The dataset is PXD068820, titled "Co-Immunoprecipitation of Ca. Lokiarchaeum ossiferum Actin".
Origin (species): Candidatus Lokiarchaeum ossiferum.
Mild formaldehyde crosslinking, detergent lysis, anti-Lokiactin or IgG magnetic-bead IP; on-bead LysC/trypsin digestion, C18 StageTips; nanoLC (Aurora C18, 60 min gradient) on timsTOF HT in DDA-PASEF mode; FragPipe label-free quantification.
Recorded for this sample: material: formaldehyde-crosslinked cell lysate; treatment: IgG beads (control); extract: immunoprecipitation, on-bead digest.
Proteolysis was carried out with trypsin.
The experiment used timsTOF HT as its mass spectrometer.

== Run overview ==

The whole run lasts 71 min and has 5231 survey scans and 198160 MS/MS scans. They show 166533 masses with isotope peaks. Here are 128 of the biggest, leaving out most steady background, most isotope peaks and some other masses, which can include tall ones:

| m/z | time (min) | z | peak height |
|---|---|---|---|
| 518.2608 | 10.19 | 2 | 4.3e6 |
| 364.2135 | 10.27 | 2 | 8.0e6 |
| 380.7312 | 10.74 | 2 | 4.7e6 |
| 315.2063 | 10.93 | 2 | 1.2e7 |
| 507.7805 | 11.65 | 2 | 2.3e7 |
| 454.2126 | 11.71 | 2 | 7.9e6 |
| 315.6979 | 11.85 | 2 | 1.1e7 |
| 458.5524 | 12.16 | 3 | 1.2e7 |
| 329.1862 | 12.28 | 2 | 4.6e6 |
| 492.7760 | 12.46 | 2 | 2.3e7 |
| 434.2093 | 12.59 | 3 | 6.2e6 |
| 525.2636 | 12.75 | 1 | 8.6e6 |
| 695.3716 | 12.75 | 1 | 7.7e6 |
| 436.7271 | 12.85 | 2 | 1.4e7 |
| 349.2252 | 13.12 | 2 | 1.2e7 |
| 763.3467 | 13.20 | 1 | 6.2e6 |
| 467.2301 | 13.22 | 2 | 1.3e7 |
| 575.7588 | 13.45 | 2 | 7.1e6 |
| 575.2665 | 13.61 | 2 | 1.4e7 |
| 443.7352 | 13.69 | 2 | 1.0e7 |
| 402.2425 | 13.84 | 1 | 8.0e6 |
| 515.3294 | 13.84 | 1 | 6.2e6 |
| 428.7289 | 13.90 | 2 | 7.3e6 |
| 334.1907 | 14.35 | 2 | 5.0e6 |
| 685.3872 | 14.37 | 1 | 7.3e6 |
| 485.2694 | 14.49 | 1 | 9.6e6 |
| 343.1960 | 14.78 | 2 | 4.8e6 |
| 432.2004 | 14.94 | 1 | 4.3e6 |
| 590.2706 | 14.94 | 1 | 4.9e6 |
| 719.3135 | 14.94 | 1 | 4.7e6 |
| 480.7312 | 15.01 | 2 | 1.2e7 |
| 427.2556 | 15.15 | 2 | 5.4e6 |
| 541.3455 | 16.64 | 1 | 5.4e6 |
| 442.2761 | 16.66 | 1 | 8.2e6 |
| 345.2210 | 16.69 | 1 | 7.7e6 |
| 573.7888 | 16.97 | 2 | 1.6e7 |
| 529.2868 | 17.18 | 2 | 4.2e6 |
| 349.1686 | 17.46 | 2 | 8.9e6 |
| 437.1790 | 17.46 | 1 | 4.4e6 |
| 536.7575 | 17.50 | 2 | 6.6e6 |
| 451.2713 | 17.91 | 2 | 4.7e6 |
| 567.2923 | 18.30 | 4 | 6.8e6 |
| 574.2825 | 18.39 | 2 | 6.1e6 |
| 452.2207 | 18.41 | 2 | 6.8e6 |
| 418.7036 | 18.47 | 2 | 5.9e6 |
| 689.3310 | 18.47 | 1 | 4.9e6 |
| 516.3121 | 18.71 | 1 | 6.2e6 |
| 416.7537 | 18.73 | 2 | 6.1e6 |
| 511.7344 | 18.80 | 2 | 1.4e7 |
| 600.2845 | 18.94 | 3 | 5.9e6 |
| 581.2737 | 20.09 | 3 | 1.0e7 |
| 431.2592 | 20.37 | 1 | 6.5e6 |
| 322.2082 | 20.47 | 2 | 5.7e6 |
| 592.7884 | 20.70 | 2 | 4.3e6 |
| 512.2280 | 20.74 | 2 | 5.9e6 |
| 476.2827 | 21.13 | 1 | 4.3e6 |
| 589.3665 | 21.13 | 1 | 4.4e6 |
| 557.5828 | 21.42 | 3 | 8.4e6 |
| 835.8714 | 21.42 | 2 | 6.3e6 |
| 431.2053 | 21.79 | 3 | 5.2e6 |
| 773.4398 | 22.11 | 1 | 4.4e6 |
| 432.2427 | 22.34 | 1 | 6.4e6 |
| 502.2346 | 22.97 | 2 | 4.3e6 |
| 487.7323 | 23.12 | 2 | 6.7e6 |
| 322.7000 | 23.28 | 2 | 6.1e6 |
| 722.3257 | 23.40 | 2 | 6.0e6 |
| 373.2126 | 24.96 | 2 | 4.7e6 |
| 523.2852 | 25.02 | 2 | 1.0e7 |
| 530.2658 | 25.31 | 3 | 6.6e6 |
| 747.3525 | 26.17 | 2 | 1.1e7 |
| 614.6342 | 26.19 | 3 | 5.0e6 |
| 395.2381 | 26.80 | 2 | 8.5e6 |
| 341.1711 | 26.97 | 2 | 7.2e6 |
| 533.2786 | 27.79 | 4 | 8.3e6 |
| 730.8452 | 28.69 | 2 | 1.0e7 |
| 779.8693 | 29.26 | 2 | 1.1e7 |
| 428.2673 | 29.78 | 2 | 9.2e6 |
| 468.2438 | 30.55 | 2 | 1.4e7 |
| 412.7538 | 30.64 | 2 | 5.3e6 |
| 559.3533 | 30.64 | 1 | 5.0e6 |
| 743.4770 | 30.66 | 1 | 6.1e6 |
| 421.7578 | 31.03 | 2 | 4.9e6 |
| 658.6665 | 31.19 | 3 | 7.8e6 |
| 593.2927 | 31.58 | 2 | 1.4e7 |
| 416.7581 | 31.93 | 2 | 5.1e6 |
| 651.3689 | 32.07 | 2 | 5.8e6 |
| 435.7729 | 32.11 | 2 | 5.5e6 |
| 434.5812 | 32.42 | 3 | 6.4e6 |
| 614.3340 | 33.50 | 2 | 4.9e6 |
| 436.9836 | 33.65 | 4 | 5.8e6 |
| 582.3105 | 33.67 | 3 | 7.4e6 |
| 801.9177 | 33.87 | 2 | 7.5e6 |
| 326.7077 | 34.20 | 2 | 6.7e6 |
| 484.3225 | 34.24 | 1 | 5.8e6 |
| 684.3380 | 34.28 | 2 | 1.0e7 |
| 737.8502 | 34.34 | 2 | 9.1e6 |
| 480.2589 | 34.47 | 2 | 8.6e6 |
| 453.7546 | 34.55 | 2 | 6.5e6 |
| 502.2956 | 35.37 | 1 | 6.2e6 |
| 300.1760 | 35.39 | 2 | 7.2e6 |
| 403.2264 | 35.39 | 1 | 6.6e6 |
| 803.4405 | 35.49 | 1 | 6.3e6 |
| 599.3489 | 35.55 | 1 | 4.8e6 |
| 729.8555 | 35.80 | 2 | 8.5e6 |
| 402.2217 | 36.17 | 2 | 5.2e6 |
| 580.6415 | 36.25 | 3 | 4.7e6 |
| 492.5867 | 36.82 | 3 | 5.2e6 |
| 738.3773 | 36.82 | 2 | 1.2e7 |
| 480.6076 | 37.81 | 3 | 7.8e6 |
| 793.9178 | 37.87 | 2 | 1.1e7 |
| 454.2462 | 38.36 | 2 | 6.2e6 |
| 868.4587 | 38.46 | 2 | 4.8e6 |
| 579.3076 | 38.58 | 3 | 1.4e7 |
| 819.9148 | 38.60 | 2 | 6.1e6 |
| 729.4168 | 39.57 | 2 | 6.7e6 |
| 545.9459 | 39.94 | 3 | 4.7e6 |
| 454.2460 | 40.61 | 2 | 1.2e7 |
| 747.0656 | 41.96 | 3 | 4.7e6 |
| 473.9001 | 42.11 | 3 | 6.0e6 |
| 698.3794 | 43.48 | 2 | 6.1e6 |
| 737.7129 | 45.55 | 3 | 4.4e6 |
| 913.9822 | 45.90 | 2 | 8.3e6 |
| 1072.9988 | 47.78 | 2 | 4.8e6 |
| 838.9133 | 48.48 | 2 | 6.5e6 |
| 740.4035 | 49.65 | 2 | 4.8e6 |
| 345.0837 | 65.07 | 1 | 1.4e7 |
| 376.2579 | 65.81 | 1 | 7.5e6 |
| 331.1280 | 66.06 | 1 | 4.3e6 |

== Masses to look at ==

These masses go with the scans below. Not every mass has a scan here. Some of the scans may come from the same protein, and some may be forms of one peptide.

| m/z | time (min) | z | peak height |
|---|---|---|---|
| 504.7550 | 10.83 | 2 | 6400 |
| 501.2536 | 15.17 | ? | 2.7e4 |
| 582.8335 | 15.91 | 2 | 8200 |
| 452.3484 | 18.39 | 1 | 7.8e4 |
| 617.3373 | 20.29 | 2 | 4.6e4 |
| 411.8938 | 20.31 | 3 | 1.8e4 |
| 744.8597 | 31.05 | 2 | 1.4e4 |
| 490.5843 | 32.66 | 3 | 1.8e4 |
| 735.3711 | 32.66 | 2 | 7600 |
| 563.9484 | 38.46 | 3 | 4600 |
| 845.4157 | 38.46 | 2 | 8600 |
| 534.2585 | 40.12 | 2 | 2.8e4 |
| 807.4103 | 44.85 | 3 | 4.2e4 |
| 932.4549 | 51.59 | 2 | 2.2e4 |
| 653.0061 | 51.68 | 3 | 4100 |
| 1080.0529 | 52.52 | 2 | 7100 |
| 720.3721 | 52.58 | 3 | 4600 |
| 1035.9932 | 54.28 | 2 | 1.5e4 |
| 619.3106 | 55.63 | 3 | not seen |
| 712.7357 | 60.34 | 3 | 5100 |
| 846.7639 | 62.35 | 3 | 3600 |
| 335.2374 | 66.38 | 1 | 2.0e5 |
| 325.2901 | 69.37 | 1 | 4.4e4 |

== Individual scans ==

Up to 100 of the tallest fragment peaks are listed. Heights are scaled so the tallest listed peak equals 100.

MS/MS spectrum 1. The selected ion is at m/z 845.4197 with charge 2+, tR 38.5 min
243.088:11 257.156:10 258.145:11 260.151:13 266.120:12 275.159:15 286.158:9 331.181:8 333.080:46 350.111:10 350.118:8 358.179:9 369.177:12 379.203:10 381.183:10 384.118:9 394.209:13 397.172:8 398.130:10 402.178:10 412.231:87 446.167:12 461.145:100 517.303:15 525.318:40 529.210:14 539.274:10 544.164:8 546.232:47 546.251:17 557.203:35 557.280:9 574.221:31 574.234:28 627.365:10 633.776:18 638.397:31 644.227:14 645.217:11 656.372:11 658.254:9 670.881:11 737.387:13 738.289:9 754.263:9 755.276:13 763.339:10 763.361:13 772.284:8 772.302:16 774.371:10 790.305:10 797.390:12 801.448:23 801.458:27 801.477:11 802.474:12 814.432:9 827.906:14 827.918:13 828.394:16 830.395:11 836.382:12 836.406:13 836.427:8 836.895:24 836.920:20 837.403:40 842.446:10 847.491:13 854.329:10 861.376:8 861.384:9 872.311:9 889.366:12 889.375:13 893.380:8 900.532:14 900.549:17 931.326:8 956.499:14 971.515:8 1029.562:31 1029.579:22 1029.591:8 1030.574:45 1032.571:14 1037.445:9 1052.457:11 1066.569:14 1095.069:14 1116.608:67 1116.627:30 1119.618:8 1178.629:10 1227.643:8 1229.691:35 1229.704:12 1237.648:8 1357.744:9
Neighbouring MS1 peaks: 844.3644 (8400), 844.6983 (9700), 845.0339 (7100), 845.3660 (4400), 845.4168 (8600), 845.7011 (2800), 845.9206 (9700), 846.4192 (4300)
Labelled peaks:
y3 +HQK: 412.231
y4 +I: 525.318
y5 +L: 638.397
y6 +Y: 801.458
y7 +V: 900.532
y8 +E: 1029.579
y9 +S: 1116.608
y10 +L: 1229.691
y11 +Q: 1357.744
b3 +C[Carbamidomethyl]GD: 333.080
b4 +Q: 461.145
b5 +L: 574.234
b7 +SE: 790.305
b8 +V: 889.375
y2-17: 258.145
b5-17: 557.203
b6-17: 644.227
b7-18: 772.302
b13-18^2: 763.361
a5: 546.232
a8: 861.376
parent-18^2: 836.406
parent-17^2: 836.895
parent-17^2 isotope: 837.403
Top candidate: C[Carbamidomethyl]GDQLSEVYLIHQK
Est. probability: 0.99
Next best: nothing close
Protein: Vitamin B12 import ATP-binding protein BtuD (NEF87_000726, A0ABY6HLQ3)

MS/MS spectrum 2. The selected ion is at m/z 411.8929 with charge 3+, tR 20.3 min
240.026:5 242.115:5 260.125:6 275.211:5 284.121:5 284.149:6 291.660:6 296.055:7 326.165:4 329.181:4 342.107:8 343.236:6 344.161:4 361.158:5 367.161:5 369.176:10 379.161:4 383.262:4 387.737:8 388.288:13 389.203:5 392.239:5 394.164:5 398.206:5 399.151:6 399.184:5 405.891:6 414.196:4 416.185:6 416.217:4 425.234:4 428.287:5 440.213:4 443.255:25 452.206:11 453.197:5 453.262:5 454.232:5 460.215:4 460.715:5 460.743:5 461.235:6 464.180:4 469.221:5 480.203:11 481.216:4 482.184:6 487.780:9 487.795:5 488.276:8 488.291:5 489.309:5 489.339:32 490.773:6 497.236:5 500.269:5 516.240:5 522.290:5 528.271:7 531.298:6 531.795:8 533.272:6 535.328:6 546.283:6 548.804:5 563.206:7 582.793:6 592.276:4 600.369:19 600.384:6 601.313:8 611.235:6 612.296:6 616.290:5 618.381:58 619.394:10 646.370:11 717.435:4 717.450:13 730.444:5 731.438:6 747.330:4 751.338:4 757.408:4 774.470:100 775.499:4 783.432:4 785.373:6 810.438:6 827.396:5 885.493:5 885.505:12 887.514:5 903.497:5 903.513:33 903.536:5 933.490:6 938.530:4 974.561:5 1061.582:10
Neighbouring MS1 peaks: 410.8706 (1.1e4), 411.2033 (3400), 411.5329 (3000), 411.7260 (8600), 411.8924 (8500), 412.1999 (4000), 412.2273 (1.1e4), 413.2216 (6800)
Labelled peaks:
y2 +KK: 275.211
y3 +L: 388.288
y4 +T: 489.339
y5 +E: 618.381
y6 +V: 717.450
y7 +G: 774.470
y7^2: 387.737
y8 +E: 903.513
y9 +A: 974.561
y9^2: 487.780
y10 +S: 1061.582
y10^2: 531.298
b3 +TAS: 260.125
b7: 616.290
y5-18: 600.369
y8-18: 885.505
y8-18^2: 443.255
y10-18^2: 522.290
b3-18: 242.115
parent-18^3: 405.891
TLK internal: 343.236
Top candidate: TASAEGVETLKK
Est. probability: 0.99
Next best: nothing close
Protein: Vitamin B12 import ATP-binding protein BtuD (NEF87_000726, A0ABY6HLQ3)

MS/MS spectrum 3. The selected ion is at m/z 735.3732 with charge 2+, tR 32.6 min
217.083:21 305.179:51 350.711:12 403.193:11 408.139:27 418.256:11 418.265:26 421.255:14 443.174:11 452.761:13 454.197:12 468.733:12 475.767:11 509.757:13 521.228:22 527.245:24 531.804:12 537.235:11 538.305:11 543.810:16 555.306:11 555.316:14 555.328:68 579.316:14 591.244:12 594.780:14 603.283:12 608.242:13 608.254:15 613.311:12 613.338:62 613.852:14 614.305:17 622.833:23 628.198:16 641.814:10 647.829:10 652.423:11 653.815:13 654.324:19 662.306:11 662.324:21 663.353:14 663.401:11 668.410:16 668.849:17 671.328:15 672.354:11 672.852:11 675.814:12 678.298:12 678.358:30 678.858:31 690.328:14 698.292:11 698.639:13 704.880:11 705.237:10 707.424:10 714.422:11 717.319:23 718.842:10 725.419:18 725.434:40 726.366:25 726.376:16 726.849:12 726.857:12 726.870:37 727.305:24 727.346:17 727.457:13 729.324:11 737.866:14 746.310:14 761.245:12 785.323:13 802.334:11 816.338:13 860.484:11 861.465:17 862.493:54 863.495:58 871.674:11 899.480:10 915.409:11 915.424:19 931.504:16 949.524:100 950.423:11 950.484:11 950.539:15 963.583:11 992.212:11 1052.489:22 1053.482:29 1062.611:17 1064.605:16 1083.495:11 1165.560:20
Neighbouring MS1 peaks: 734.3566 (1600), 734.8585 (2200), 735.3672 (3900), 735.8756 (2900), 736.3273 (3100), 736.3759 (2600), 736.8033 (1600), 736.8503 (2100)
Labelled peaks:
y3 +GTK: 305.179
y4 +I: 418.265
y5 +H: 555.328
y6 +I: 668.410
y7 +G: 725.434
y8 +H: 862.493
y9 +S: 949.524
y10 +L: 1062.611
y10^2: 531.804
y11^2 +Y: 613.338
b3 +DEY: 408.139
b4 +L: 521.228
b5 +S: 608.254
b7 +HG: 802.334
b8 +I: 915.424
b9 +H: 1052.489
b10 +I: 1165.560
b12^2 +GT: 662.324
y5-17: 538.305
y7-18: 707.424
y9-18: 931.504
y12-18^2: 668.849
b6-18: 727.305
a2: 217.083
parent-18^2: 726.366
parent-17^2: 726.857
GIHI internal: 421.255
y8 isotope: 863.495
Top candidate: DEYLSHGIHIGTK
Est. probability: 0.99
Next best: nothing close
Protein: Small ribosomal subunit protein uS2 (rps2, A0ABY6I038)

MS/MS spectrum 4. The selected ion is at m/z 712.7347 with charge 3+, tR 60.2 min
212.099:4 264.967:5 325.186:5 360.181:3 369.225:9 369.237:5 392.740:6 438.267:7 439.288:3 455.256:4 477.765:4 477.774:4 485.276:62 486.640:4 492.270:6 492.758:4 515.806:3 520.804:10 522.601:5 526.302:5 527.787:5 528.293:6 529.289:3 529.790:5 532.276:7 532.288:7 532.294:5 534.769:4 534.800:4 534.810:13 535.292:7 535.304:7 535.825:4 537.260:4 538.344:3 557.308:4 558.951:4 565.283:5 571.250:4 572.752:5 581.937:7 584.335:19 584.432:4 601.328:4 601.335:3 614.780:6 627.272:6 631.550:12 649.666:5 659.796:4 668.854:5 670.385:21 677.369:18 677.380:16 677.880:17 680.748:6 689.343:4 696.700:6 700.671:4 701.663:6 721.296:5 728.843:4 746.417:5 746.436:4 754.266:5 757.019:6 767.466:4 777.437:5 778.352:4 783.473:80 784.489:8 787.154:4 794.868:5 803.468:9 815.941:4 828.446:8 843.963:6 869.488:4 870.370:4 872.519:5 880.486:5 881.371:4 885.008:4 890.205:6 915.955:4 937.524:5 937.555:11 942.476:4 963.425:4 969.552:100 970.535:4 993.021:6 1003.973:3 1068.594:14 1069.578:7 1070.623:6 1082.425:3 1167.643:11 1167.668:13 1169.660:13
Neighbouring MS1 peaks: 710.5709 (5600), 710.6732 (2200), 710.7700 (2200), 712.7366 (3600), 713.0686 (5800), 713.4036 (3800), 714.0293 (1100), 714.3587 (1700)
Labelled peaks:
y3 +PPR: 369.225
y4 +Y: 532.288
y8: 969.552
y8^2: 485.276
y9^2 +V: 534.810
y12^2 +PGM: 677.369
b5: 557.308
b6 +I: 670.385
b7 +I: 783.473
b9 +PG: 937.555
b10 +M: 1068.594
b10^2: 534.800
b11 +V: 1167.643
b11^2: 584.335
b14^2 +PNL: 746.417
y9-17^2: 526.302
y12-17^2: 668.854
PNL internal: 325.186
PNLIY internal: 601.335
Top candidate: SRELAIIPGMVPNLIYPPR
Est. probability: 0.99
Next best: nothing close
Protein: Vitamin B12 import ATP-binding protein BtuD (NEF87_000726, A0ABY6HLQ3)

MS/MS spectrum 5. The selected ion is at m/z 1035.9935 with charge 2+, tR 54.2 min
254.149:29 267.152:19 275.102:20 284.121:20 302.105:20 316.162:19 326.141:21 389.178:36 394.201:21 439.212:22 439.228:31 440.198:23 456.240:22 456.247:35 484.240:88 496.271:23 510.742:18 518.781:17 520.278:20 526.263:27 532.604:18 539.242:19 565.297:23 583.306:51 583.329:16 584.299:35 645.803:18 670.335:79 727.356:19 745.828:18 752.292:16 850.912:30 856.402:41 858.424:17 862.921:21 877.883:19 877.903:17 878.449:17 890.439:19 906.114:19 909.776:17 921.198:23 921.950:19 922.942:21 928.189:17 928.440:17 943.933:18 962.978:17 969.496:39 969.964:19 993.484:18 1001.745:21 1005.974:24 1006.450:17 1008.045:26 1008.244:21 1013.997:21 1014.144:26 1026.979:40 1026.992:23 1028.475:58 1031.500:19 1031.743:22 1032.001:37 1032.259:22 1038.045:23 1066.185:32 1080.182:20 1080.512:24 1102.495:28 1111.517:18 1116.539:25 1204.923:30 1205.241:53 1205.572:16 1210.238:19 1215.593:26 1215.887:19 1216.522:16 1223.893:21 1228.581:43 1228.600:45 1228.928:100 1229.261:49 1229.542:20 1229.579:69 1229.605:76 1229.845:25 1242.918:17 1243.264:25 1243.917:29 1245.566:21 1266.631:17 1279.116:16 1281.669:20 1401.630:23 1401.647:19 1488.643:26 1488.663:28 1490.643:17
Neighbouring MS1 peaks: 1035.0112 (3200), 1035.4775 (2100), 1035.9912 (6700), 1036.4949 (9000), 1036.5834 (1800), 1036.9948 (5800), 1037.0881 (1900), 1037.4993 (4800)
Labelled peaks:
y9: 1102.495
y10 +I: 1215.593
y12 +GE: 1401.630
y13 +S: 1488.663
y15^2 +IV: 850.912
y17^2 +GE: 943.933
b5: 484.240
b6 +V: 583.306
b7 +S: 670.335
b8 +G: 727.356
b9 +E: 856.402
b10 +I: 969.496
b11 +F: 1116.539
b6-18: 565.297
a5: 456.247
parent-18^2: 1026.979
PGE internal: 284.121
Top candidate: SPGEIVSGEIFFQGEDMTK
Est. probability: 0.90
Next best: PSGEIVSGEIFFQGEDMTK (0.05)
Protein: Vitamin B12 import ATP-binding protein BtuD (NEF87_000726, A0ABY6HLQ3)

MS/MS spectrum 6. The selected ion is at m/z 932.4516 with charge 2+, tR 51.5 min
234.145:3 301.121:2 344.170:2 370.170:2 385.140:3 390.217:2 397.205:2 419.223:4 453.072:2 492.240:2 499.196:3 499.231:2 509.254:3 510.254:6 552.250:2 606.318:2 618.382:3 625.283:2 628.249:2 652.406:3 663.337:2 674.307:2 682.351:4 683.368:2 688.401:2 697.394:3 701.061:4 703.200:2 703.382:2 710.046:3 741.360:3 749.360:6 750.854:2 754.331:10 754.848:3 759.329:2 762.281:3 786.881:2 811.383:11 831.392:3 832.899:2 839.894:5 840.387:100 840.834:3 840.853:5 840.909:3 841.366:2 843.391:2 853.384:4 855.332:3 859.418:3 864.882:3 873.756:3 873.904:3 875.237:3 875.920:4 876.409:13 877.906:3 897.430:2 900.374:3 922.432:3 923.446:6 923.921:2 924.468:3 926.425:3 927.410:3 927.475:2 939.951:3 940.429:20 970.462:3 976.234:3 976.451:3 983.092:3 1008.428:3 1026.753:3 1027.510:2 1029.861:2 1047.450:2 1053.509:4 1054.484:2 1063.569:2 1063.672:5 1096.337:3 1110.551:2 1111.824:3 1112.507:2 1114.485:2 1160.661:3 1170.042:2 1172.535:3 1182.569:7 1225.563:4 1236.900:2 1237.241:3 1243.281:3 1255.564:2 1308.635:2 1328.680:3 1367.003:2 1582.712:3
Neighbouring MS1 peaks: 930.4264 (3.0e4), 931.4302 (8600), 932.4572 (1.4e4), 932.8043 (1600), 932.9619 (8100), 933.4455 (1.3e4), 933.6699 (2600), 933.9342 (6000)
Labelled peaks:
y2 +SK: 234.145
y4 +FE: 510.254
y5 +D: 625.283
y6 +E: 754.331
y7 +V: 853.384
y8 +S: 940.429
y9 +L: 1053.509
y10 +E: 1182.569
y14: 1582.712
y15^2 +P: 840.387
y16^2 +A: 875.920
b4: 397.205
b7 +GDI: 682.351
b8 +E: 811.383
b9 +L: 924.468
b11 +SV: 1110.551
y4-18: 492.240
y8-18: 922.432
y15-18^2: 831.392
parent-18^2: 923.446
parent-17^2: 923.921
Top candidate: IAPDGDIELSVEDFESK
Est. probability: 0.99
Next best: nothing close
Protein: Small ribosomal subunit protein uS2 (rps2, A0ABY6I038)

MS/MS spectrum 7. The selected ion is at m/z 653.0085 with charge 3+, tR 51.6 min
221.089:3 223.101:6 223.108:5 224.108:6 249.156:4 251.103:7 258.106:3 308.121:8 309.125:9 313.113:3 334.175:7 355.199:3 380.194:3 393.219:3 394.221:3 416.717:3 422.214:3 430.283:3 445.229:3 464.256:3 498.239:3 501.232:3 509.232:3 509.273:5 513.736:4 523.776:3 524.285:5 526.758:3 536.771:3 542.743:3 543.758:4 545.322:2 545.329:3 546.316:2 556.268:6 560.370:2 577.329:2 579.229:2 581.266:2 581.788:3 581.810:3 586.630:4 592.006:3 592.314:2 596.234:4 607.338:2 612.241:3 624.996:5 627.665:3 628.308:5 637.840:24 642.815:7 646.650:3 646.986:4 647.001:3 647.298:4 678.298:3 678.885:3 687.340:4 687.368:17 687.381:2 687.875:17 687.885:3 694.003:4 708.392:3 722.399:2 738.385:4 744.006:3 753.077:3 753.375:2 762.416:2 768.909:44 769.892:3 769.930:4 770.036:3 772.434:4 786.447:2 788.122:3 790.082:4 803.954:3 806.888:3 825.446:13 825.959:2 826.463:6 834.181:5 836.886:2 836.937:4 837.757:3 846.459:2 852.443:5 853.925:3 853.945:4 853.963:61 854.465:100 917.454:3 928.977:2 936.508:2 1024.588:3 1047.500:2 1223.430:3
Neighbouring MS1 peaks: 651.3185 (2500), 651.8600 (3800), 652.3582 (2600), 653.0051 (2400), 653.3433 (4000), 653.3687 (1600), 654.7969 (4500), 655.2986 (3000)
Labelled peaks:
y3 +RVR: 430.283
y4 +D: 545.322
y7^2 +ATD: 416.717
y9^2 +LT: 523.776
y11^2 +ID: 637.840
y12^2 +V: 687.368
y13^2 +Y: 768.909
y14^2 +L: 825.446
y15^2 +G: 853.963
b2 +SY: 251.103
b3 +G: 308.121
a2: 223.108
parent-18^3: 647.001
YGL internal: 334.175
y12^2 isotope: 687.875
y15^2 isotope: 854.465
Top candidate: SYGLYVIDLTATDDRVR
Est. probability: 0.99
Next best: nothing close
Protein: Small ribosomal subunit protein uS2 (rps2, A0ABY6I038)

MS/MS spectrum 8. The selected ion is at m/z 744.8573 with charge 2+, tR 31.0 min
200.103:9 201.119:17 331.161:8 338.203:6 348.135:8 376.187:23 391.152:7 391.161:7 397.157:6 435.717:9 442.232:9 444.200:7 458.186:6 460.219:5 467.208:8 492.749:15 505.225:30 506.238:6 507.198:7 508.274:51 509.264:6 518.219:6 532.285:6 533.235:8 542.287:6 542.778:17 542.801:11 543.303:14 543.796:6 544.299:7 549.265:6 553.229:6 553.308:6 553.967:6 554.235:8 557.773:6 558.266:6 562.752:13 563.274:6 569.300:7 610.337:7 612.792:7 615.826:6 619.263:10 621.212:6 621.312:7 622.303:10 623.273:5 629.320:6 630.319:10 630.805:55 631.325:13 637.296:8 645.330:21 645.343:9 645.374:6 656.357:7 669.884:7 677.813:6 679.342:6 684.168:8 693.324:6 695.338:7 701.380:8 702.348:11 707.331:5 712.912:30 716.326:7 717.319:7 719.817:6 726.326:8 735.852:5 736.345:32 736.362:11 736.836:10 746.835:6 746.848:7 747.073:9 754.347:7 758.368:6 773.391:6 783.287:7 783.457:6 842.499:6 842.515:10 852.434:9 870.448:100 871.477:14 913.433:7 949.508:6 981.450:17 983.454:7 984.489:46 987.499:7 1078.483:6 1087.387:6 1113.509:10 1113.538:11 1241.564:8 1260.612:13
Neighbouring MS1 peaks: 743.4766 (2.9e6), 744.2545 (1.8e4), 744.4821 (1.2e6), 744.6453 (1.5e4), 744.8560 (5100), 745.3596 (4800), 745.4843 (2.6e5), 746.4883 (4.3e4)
Labelled peaks:
y4: 508.274
y5 +H: 645.330
y6 +Q: 773.391
y7 +P: 870.448
y8 +N: 984.489
y8^2: 492.749
y9 +E: 1113.538
y10 +F: 1260.612
y10^2: 630.805
b3 +DIF: 376.187
b4 +E: 505.225
b5 +N: 619.263
b6 +P: 716.326
b8 +QH: 981.450
b9 +P: 1078.483
b10 +Y: 1241.564
y7-18: 852.434
y10-17^2: 622.303
parent-18^2: 735.852
parent-17^2: 736.345
FEN internal: 391.161
Top candidate: DIFENPQHPYTK
Est. probability: 0.99
Next best: nothing close
Protein: Vitamin B12 import ATP-binding protein BtuD (NEF87_000726, A0ABY6HLQ3)

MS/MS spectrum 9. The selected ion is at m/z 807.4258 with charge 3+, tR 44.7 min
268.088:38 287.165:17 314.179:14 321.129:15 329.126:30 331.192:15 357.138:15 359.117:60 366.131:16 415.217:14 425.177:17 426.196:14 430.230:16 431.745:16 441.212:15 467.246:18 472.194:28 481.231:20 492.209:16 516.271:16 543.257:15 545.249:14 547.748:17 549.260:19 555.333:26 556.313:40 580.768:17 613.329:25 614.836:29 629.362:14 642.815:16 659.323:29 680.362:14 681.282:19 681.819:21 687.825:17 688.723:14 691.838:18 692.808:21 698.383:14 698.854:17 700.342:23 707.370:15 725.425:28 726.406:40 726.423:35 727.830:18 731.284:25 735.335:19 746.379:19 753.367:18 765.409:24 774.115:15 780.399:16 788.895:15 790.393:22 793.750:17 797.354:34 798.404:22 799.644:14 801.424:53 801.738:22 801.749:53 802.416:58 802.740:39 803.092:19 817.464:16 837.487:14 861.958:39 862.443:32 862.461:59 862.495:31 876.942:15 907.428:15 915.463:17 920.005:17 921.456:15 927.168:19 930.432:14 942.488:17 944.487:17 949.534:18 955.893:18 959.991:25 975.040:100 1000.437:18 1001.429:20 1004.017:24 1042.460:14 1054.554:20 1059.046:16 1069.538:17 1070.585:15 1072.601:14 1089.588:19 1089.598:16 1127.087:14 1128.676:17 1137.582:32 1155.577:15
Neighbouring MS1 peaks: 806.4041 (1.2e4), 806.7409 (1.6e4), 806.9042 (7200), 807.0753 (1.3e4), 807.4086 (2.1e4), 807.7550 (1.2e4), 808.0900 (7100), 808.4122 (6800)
Against scan 3, this peptide measures about 950.52 Da heavier. Shared peaks include that scan's y5, y7, y8, y9 and y11^2. Shifted by that mass, divided by the ion's charge: scan 3's b12^2 to 1137.582 (b20^2 here).
Labelled peaks:
y5: 555.333
y7 +GI: 725.425
y8 +H: 862.495
y8^2: 431.745
y9 +S: 949.534
y11^2 +YL: 613.329
y15^2: 861.958
y17^2 +LI: 975.040
b3 +EDN: 359.117
b6 +LLI: 698.383
b15^2: 876.942
b20^2: 1137.582
b6-18: 680.362
parent-18^3: 801.424
parent-17^3: 801.749
y15^2 isotope: 862.461
Top candidate: EDNLLIPRDEYLSHGIHIGTK
Est. probability: 0.98
Next best: nothing close
Protein: Small ribosomal subunit protein uS2 (rps2, A0ABY6I038)

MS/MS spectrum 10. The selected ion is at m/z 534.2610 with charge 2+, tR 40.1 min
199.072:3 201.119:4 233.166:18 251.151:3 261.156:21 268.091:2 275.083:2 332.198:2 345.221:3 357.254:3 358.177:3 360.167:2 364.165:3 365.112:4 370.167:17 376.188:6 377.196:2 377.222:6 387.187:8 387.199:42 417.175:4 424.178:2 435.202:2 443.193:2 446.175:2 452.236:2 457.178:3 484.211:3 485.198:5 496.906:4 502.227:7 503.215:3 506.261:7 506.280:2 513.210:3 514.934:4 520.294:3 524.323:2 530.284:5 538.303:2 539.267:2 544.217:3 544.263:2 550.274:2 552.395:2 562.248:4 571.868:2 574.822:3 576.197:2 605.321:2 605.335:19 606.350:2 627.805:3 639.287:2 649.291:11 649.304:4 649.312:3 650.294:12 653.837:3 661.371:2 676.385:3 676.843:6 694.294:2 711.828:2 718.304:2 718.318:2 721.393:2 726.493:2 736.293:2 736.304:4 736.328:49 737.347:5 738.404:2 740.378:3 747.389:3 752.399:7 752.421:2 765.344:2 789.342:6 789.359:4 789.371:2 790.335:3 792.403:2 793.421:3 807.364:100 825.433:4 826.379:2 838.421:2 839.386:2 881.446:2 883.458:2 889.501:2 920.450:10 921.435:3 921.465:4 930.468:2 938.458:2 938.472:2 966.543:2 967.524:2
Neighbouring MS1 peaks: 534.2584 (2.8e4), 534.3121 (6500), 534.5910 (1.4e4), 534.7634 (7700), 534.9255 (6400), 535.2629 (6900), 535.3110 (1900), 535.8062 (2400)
Labelled peaks:
y3 +PDR: 387.199
y4 +D: 502.227
y5 +F: 649.291
y6 +S: 736.328
y7 +A: 807.364
y8 +L: 920.450
b3 +FLA: 332.198
y4-18: 484.211
y4-17: 485.198
y6-18: 718.318
y7-18: 789.359
y7-17: 790.335
a2: 233.166
Top candidate: FLASFDPDR
Est. probability: 0.99
Next best: nothing close
Protein: Small ribosomal subunit protein uS2 (rps2, A0ABY6I038)

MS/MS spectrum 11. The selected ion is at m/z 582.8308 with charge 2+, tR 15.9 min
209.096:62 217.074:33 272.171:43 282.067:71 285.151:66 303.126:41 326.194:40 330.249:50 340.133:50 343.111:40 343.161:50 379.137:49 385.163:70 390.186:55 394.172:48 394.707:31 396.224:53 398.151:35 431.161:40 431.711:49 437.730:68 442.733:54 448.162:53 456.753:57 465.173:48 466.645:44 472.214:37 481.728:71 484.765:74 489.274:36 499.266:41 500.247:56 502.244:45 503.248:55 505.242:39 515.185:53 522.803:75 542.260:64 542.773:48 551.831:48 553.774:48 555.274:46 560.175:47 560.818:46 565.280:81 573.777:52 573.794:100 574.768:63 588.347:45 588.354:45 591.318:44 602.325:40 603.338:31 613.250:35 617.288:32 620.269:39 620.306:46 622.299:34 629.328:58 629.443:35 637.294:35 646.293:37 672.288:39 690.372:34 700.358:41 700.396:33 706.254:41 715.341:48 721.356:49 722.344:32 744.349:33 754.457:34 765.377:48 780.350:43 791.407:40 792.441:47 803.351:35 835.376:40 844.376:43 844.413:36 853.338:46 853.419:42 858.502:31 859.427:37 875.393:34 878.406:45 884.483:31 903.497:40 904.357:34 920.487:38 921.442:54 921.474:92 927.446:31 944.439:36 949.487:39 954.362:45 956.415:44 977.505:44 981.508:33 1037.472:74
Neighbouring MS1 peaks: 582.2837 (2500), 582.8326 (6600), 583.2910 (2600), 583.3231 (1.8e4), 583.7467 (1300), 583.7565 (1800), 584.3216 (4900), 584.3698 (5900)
Labelled peaks: nothing assigned
Top candidate: unknown

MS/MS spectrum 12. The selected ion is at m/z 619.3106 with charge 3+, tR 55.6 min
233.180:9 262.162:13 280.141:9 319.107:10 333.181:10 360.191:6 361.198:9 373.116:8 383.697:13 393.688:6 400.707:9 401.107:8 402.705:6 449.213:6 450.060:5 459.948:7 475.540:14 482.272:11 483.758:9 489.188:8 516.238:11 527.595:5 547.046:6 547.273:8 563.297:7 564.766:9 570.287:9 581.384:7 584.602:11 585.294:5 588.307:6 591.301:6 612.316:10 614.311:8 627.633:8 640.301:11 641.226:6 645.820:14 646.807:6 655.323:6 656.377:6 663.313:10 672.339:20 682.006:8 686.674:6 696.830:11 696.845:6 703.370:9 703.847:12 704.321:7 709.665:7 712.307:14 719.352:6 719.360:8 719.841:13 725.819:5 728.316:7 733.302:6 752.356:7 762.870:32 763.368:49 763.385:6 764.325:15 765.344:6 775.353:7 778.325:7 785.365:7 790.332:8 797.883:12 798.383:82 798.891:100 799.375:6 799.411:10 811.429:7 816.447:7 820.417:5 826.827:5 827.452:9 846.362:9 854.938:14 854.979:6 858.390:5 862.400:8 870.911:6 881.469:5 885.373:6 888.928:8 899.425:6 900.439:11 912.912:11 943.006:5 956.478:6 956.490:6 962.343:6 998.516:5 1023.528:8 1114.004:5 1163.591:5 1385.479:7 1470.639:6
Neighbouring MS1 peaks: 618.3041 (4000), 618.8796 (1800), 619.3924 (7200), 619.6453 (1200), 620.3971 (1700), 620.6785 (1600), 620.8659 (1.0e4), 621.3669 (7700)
Labelled peaks:
y5: 563.297
y8^2 +RIM: 482.272
y10^2 +PD: 588.307
y11^2 +D: 645.820
y12^2 +F: 719.352
y13^2 +S: 762.870
y14^2 +A: 798.383
y15^2 +L: 854.938
y15^3: 570.287
b12^2: 696.845
b6-18: 663.313
y13^2 isotope: 763.368
y14^2 isotope: 798.891
Top candidate: FLASFDPDRIMVCSVR
Est. probability: 0.99
Next best: nothing close
Protein: Small ribosomal subunit protein uS2 (rps2, A0ABY6I038)

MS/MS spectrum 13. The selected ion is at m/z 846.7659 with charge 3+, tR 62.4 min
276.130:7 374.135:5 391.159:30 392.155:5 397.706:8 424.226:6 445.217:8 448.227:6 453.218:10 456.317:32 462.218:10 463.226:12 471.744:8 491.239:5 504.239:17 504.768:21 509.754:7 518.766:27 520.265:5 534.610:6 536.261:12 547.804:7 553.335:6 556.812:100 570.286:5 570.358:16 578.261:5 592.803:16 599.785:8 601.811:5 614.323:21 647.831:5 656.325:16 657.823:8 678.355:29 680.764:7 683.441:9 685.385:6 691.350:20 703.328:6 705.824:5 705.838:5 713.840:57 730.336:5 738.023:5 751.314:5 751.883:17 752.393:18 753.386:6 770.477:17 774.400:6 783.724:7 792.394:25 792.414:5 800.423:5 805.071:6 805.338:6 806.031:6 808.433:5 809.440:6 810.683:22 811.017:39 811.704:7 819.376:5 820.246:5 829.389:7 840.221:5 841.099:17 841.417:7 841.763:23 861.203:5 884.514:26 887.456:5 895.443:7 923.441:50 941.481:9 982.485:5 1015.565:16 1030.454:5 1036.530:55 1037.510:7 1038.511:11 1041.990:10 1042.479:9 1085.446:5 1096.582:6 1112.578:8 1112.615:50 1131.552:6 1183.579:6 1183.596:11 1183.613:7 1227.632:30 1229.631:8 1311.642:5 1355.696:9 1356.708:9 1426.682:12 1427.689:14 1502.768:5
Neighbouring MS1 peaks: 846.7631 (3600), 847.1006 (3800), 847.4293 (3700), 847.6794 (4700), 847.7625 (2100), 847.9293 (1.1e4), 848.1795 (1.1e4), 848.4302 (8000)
Labelled peaks:
y4: 456.317
y5 +N: 570.358
y6 +L: 683.441
y7 +S: 770.477
y8 +N: 884.514
y9 +M: 1015.565
y10 +P: 1112.615
y10^2: 556.812
y11 +D: 1227.632
y11^2: 614.323
y12 +Q: 1355.696
y12^2: 678.355
y13 +F: 1502.768
y13^2: 751.883
y14^2 +I: 808.433
y21^3: 792.414
b4: 491.239
b5 +S: 578.261
b6 +I: 691.350
b7 +T: 792.394
b8 +M: 923.441
b8^2: 462.218
b9 +I: 1036.530
b9^2: 518.766
b10 +F: 1183.596
b11 +Q: 1311.642
b11^2: 656.325
b12 +D: 1426.682
b12^2: 713.840
b18^2: 1041.990
y5-17: 553.335
y10-18^2: 547.804
b7-18: 774.400
b8-18^2: 453.218
b9-18^2: 509.754
b14-17^2: 819.376
b20-17^2: 1131.552
a8: 895.443
parent-17^3: 841.099
FQD internal: 391.159
y12 isotope: 1356.708
b12 isotope: 1427.689
Top candidate: YRGNSITMIFQDPMNSLNPVLK
Est. probability: 0.99
Next best: nothing close
Protein: Vitamin B12 import ATP-binding protein BtuD (NEF87_000726, A0ABY6HLQ3)

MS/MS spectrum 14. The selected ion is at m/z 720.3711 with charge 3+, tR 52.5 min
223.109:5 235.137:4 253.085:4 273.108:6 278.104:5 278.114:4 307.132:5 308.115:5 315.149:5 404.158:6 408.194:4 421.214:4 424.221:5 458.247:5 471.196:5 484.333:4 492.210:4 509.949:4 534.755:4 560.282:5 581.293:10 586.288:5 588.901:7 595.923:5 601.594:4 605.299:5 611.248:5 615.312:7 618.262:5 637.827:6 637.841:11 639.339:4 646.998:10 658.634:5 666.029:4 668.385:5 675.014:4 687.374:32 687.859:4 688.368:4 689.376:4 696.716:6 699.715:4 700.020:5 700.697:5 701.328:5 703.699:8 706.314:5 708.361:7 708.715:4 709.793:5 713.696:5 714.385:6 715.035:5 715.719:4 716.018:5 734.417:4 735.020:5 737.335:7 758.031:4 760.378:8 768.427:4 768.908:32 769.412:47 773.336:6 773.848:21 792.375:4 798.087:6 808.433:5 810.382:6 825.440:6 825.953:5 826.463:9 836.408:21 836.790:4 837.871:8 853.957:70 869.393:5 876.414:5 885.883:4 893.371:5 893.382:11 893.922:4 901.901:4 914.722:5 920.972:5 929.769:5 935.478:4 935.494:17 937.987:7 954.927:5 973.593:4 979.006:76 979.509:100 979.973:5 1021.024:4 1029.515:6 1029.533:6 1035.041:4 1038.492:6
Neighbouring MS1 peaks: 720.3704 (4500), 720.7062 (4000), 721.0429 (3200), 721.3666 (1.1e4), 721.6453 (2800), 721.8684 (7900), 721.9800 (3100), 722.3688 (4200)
Against scan 7, the neutral mass is about 202.09 Da heavier. The peaks in common include that scan's y11^2, y12^2, y13^2, y14^2 and y15^2.
Labelled peaks:
y10^2: 581.293
y11^2 +I: 637.841
y12^2 +V: 687.374
y13^2 +Y: 768.908
y14^2 +L: 825.440
y15^2 +G: 853.957
y16^2 +Y: 935.494
y17^2 +S: 979.006
y18^2 +T: 1029.533
y18-17^2: 1021.024
b5-18: 492.210
b6-18: 605.299
y13^2 isotope: 769.412
y17^2 isotope: 979.509
Top candidate: TTSYGLYVIDLTATDDRVR
Est. probability: 0.99
Next best: nothing close
Protein: Small ribosomal subunit protein uS2 (rps2, A0ABY6I038)

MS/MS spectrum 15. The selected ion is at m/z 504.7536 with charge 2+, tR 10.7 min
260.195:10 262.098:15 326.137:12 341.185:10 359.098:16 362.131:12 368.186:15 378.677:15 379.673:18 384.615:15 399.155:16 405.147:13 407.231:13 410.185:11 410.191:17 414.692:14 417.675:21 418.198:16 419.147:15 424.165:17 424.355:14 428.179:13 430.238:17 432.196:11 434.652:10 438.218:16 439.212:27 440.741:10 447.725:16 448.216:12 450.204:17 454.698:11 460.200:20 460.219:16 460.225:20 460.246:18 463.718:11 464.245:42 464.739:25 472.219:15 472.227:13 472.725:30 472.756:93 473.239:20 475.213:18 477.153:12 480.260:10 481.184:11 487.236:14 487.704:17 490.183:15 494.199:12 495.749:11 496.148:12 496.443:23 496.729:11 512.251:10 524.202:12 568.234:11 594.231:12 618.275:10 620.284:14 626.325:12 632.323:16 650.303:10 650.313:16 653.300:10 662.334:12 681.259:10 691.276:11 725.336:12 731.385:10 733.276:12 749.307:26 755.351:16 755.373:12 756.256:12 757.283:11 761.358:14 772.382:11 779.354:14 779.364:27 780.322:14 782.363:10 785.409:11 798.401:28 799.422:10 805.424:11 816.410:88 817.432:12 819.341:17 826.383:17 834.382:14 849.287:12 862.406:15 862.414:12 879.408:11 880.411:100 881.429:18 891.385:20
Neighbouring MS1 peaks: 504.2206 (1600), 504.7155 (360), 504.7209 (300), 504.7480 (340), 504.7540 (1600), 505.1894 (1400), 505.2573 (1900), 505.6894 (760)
Labelled peaks:
y2 +LK: 260.195
y3 +M[Oxidation]: 407.231
y5 +NE: 650.313
y6 +E: 779.364
y7 +T: 880.411
b4: 473.239
b6 +EM[Oxidation]: 749.307
b7 +L: 862.406
y6-18: 761.358
y7-64: 816.410
y7-17^2: 432.196
b3-18: 341.185
b7-64: 798.401
parent-64^2: 472.756
parent-18^2: 495.749
Top candidate: KTENEM[Oxidation]LK
Est. probability: 0.99
Next best: nothing close
Protein: Vitamin B12 import ATP-binding protein BtuD (NEF87_000726, A0ABY6HLQ3)

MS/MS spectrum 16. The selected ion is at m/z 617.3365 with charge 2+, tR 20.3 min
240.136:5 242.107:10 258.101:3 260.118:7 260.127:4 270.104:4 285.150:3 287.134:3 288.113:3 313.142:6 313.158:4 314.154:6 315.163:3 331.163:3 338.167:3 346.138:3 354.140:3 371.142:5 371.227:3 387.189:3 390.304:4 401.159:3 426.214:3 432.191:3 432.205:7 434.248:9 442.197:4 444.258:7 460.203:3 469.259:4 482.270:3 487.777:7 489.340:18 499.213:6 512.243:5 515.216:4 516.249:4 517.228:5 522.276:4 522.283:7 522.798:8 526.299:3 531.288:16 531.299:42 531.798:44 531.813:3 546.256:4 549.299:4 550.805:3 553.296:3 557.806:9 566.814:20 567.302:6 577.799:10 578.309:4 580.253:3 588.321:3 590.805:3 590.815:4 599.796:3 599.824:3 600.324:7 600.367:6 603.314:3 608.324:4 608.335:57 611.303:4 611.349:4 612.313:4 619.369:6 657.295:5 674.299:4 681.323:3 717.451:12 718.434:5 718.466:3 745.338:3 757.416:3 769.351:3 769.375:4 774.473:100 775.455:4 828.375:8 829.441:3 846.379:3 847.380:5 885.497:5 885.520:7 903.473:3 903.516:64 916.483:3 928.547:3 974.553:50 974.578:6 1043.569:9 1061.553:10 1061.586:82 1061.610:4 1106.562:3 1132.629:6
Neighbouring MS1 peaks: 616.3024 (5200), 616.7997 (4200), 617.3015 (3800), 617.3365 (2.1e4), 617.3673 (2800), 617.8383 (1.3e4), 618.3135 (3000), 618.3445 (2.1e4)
The same neutral mass as scan 2, in a different charge state and at about the same time. Recurring here: that scan's y4, y6, y7, y8, y9, y9^2, y10 and y10^2.
Labelled peaks:
y4: 489.340
y6 +VE: 717.451
y7 +G: 774.473
y8 +E: 903.516
y9 +A: 974.553
y9^2: 487.777
y10 +S: 1061.586
y10^2: 531.299
y11 +A: 1132.629
y11^2: 566.814
b3 +TAS: 260.127
b4 +A: 331.163
b5 +E: 460.203
b6 +G: 517.228
b8 +VE: 745.338
b9 +T: 846.379
y5-18: 600.367
y8-18: 885.497
y10-18: 1043.569
y10-18^2: 522.283
y11-18^2: 557.806
b5-18: 442.197
b6-18: 499.213
b9-18: 828.375
parent-18^2: 608.335
GVET internal: 387.189
y10^2 isotope: 531.798
Top candidate: TASAEGVETLKK
Est. probability: 0.99
Next best: nothing close
Protein: Vitamin B12 import ATP-binding protein BtuD (NEF87_000726, A0ABY6HLQ3)

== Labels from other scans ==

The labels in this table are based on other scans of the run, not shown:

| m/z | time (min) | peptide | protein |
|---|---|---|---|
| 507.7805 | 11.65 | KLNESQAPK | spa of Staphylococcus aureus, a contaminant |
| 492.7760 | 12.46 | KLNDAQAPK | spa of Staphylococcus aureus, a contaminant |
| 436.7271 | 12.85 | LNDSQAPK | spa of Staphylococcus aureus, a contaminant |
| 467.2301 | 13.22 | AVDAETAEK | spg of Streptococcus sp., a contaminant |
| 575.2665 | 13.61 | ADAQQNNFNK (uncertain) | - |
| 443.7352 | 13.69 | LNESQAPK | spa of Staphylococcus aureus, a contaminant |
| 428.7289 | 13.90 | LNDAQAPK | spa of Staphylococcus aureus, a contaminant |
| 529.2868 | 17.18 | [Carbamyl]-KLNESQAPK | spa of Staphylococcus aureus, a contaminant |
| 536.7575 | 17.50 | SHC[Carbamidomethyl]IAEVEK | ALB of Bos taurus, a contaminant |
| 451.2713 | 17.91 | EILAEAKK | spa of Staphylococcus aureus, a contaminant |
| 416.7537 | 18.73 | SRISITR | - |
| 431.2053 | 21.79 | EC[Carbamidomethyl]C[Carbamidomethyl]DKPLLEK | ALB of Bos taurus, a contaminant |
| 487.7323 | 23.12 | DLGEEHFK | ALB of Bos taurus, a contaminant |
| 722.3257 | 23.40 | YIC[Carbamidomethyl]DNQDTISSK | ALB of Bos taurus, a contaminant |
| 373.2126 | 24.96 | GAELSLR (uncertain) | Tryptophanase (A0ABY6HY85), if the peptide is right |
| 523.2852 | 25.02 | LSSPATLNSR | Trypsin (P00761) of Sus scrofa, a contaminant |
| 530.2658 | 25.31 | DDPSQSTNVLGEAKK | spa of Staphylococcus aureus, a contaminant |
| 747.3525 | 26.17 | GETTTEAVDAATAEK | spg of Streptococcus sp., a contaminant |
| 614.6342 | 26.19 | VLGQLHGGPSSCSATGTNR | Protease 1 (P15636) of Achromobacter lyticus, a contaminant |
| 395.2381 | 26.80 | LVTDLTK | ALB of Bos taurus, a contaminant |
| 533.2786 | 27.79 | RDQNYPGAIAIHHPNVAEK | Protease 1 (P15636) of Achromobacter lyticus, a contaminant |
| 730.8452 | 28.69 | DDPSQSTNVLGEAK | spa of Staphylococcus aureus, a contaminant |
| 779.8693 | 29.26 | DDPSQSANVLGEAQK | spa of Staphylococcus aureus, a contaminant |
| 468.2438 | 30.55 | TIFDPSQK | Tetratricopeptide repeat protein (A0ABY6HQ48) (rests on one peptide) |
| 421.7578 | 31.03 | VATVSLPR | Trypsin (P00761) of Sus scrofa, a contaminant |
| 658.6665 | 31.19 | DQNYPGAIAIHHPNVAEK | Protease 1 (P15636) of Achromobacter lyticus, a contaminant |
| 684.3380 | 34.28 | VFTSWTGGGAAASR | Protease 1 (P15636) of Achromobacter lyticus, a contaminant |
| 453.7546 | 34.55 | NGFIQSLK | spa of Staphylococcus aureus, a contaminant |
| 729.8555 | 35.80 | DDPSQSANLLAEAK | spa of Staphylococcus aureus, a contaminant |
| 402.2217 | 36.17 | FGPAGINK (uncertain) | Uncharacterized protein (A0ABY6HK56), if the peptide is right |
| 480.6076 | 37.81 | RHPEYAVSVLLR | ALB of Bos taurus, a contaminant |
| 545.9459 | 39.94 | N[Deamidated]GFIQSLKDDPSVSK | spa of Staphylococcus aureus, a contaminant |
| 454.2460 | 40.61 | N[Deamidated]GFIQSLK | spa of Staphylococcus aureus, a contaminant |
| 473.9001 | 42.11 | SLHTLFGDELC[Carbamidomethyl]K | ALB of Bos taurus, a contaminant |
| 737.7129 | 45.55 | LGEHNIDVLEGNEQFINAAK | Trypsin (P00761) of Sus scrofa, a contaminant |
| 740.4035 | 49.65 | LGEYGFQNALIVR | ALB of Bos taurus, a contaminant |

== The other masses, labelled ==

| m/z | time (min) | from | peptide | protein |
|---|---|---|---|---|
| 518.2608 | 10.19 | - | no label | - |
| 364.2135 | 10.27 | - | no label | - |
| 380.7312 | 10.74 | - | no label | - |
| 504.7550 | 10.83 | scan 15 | KTENEM[Oxidation]LK | Vitamin B12 import ATP-binding protein BtuD (A0ABY6HLQ3) |
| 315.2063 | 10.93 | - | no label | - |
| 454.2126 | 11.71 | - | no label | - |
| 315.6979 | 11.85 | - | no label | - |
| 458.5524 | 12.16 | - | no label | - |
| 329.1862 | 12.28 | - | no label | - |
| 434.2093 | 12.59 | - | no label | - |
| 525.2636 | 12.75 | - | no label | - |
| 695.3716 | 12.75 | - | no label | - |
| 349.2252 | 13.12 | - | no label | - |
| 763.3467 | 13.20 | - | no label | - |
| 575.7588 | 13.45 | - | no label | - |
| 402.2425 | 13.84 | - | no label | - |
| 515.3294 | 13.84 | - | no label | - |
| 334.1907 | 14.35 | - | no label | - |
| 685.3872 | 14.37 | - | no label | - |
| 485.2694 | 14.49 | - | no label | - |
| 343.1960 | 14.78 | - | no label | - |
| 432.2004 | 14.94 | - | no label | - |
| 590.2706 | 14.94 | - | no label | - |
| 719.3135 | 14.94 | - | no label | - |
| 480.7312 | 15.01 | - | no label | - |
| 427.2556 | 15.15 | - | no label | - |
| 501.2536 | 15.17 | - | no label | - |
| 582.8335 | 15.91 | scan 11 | no label | - |
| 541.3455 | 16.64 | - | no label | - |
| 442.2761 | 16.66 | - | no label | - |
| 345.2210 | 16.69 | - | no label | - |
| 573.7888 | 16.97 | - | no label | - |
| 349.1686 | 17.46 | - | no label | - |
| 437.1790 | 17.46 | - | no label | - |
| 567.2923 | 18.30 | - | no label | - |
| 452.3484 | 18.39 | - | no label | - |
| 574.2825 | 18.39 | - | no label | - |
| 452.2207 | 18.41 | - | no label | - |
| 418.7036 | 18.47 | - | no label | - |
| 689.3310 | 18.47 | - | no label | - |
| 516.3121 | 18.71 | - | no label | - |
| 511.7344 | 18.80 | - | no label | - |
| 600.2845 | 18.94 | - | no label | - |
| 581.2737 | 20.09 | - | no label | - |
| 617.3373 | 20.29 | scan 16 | TASAEGVETLKK | Vitamin B12 import ATP-binding protein BtuD (A0ABY6HLQ3) |
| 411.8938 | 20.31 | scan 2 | TASAEGVETLKK | Vitamin B12 import ATP-binding protein BtuD (A0ABY6HLQ3) |
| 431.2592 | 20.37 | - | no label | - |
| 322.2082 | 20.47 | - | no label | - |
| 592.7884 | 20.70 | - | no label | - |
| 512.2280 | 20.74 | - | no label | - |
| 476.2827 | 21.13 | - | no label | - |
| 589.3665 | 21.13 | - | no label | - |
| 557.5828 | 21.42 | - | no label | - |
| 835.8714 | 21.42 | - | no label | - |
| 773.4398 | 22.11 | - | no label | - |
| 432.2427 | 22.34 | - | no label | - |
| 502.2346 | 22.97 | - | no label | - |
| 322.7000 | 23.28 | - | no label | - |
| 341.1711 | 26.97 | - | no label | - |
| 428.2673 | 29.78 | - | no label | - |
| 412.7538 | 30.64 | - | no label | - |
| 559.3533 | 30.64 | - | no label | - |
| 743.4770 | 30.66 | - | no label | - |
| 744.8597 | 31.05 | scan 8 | DIFENPQHPYTK | Vitamin B12 import ATP-binding protein BtuD (A0ABY6HLQ3) |
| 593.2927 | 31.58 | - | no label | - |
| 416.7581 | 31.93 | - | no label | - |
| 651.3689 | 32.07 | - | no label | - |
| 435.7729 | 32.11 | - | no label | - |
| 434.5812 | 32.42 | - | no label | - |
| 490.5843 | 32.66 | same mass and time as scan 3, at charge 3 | DEYLSHGIHIGTK | rps2 |
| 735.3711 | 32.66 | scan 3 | DEYLSHGIHIGTK | rps2 |
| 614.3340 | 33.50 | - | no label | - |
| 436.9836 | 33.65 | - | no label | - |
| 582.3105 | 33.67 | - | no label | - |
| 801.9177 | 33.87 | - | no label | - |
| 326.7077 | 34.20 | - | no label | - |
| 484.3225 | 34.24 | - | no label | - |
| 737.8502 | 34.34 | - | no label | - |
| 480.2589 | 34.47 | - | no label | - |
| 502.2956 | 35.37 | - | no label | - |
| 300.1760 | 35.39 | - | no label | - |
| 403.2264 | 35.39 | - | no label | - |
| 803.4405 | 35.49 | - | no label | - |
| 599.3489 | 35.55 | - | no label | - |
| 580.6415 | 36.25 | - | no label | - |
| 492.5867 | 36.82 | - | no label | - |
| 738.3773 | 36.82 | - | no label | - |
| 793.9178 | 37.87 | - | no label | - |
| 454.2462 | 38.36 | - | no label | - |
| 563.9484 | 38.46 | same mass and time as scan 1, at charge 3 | C[Carbamidomethyl]GDQLSEVYLIHQK | Vitamin B12 import ATP-binding protein BtuD (A0ABY6HLQ3) |
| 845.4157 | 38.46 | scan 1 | C[Carbamidomethyl]GDQLSEVYLIHQK | Vitamin B12 import ATP-binding protein BtuD (A0ABY6HLQ3) |
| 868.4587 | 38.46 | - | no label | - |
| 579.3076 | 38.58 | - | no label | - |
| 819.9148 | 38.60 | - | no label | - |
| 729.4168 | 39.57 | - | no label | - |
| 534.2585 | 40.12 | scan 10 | FLASFDPDR | rps2 |
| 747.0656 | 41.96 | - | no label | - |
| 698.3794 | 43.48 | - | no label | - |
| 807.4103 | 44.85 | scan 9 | EDNLLIPRDEYLSHGIHIGTK | rps2 |
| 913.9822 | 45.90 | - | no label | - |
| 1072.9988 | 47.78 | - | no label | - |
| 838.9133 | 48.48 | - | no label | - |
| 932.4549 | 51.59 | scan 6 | IAPDGDIELSVEDFESK | rps2 |
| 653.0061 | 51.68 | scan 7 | SYGLYVIDLTATDDRVR | rps2 |
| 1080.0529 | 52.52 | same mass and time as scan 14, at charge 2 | TTSYGLYVIDLTATDDRVR | rps2 |
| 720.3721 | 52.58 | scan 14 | TTSYGLYVIDLTATDDRVR | rps2 |
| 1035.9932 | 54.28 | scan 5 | SPGEIVSGEIFFQGEDMTK | Vitamin B12 import ATP-binding protein BtuD (A0ABY6HLQ3) |
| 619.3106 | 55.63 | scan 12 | FLASFDPDRIMVCSVR | rps2 |
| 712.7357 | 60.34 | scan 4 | SRELAIIPGMVPNLIYPPR | Vitamin B12 import ATP-binding protein BtuD (A0ABY6HLQ3) |
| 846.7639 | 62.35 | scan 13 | YRGNSITMIFQDPMNSLNPVLK | Vitamin B12 import ATP-binding protein BtuD (A0ABY6HLQ3) |
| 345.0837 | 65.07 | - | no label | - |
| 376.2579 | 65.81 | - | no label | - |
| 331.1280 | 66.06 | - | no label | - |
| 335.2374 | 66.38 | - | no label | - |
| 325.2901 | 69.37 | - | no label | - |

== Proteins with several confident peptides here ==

- Scans 1, 2, 4, 5, 8, 13, 15 and 16: 7 peptides of Vitamin B12 import ATP-binding protein BtuD (NEF87_000726, A0ABY6HLQ3). These scans cover residues 66-128, 158-169, 301-312 and 327-345 of its 404 residues.
- Scans 3, 6, 7, 9, 10, 12 and 14: 7 peptides of Small ribosomal subunit protein uS2 (rps2, A0ABY6I038). These scans cover residues 34-54, 67-85, 90-105 and 214-230 of its 252 residues.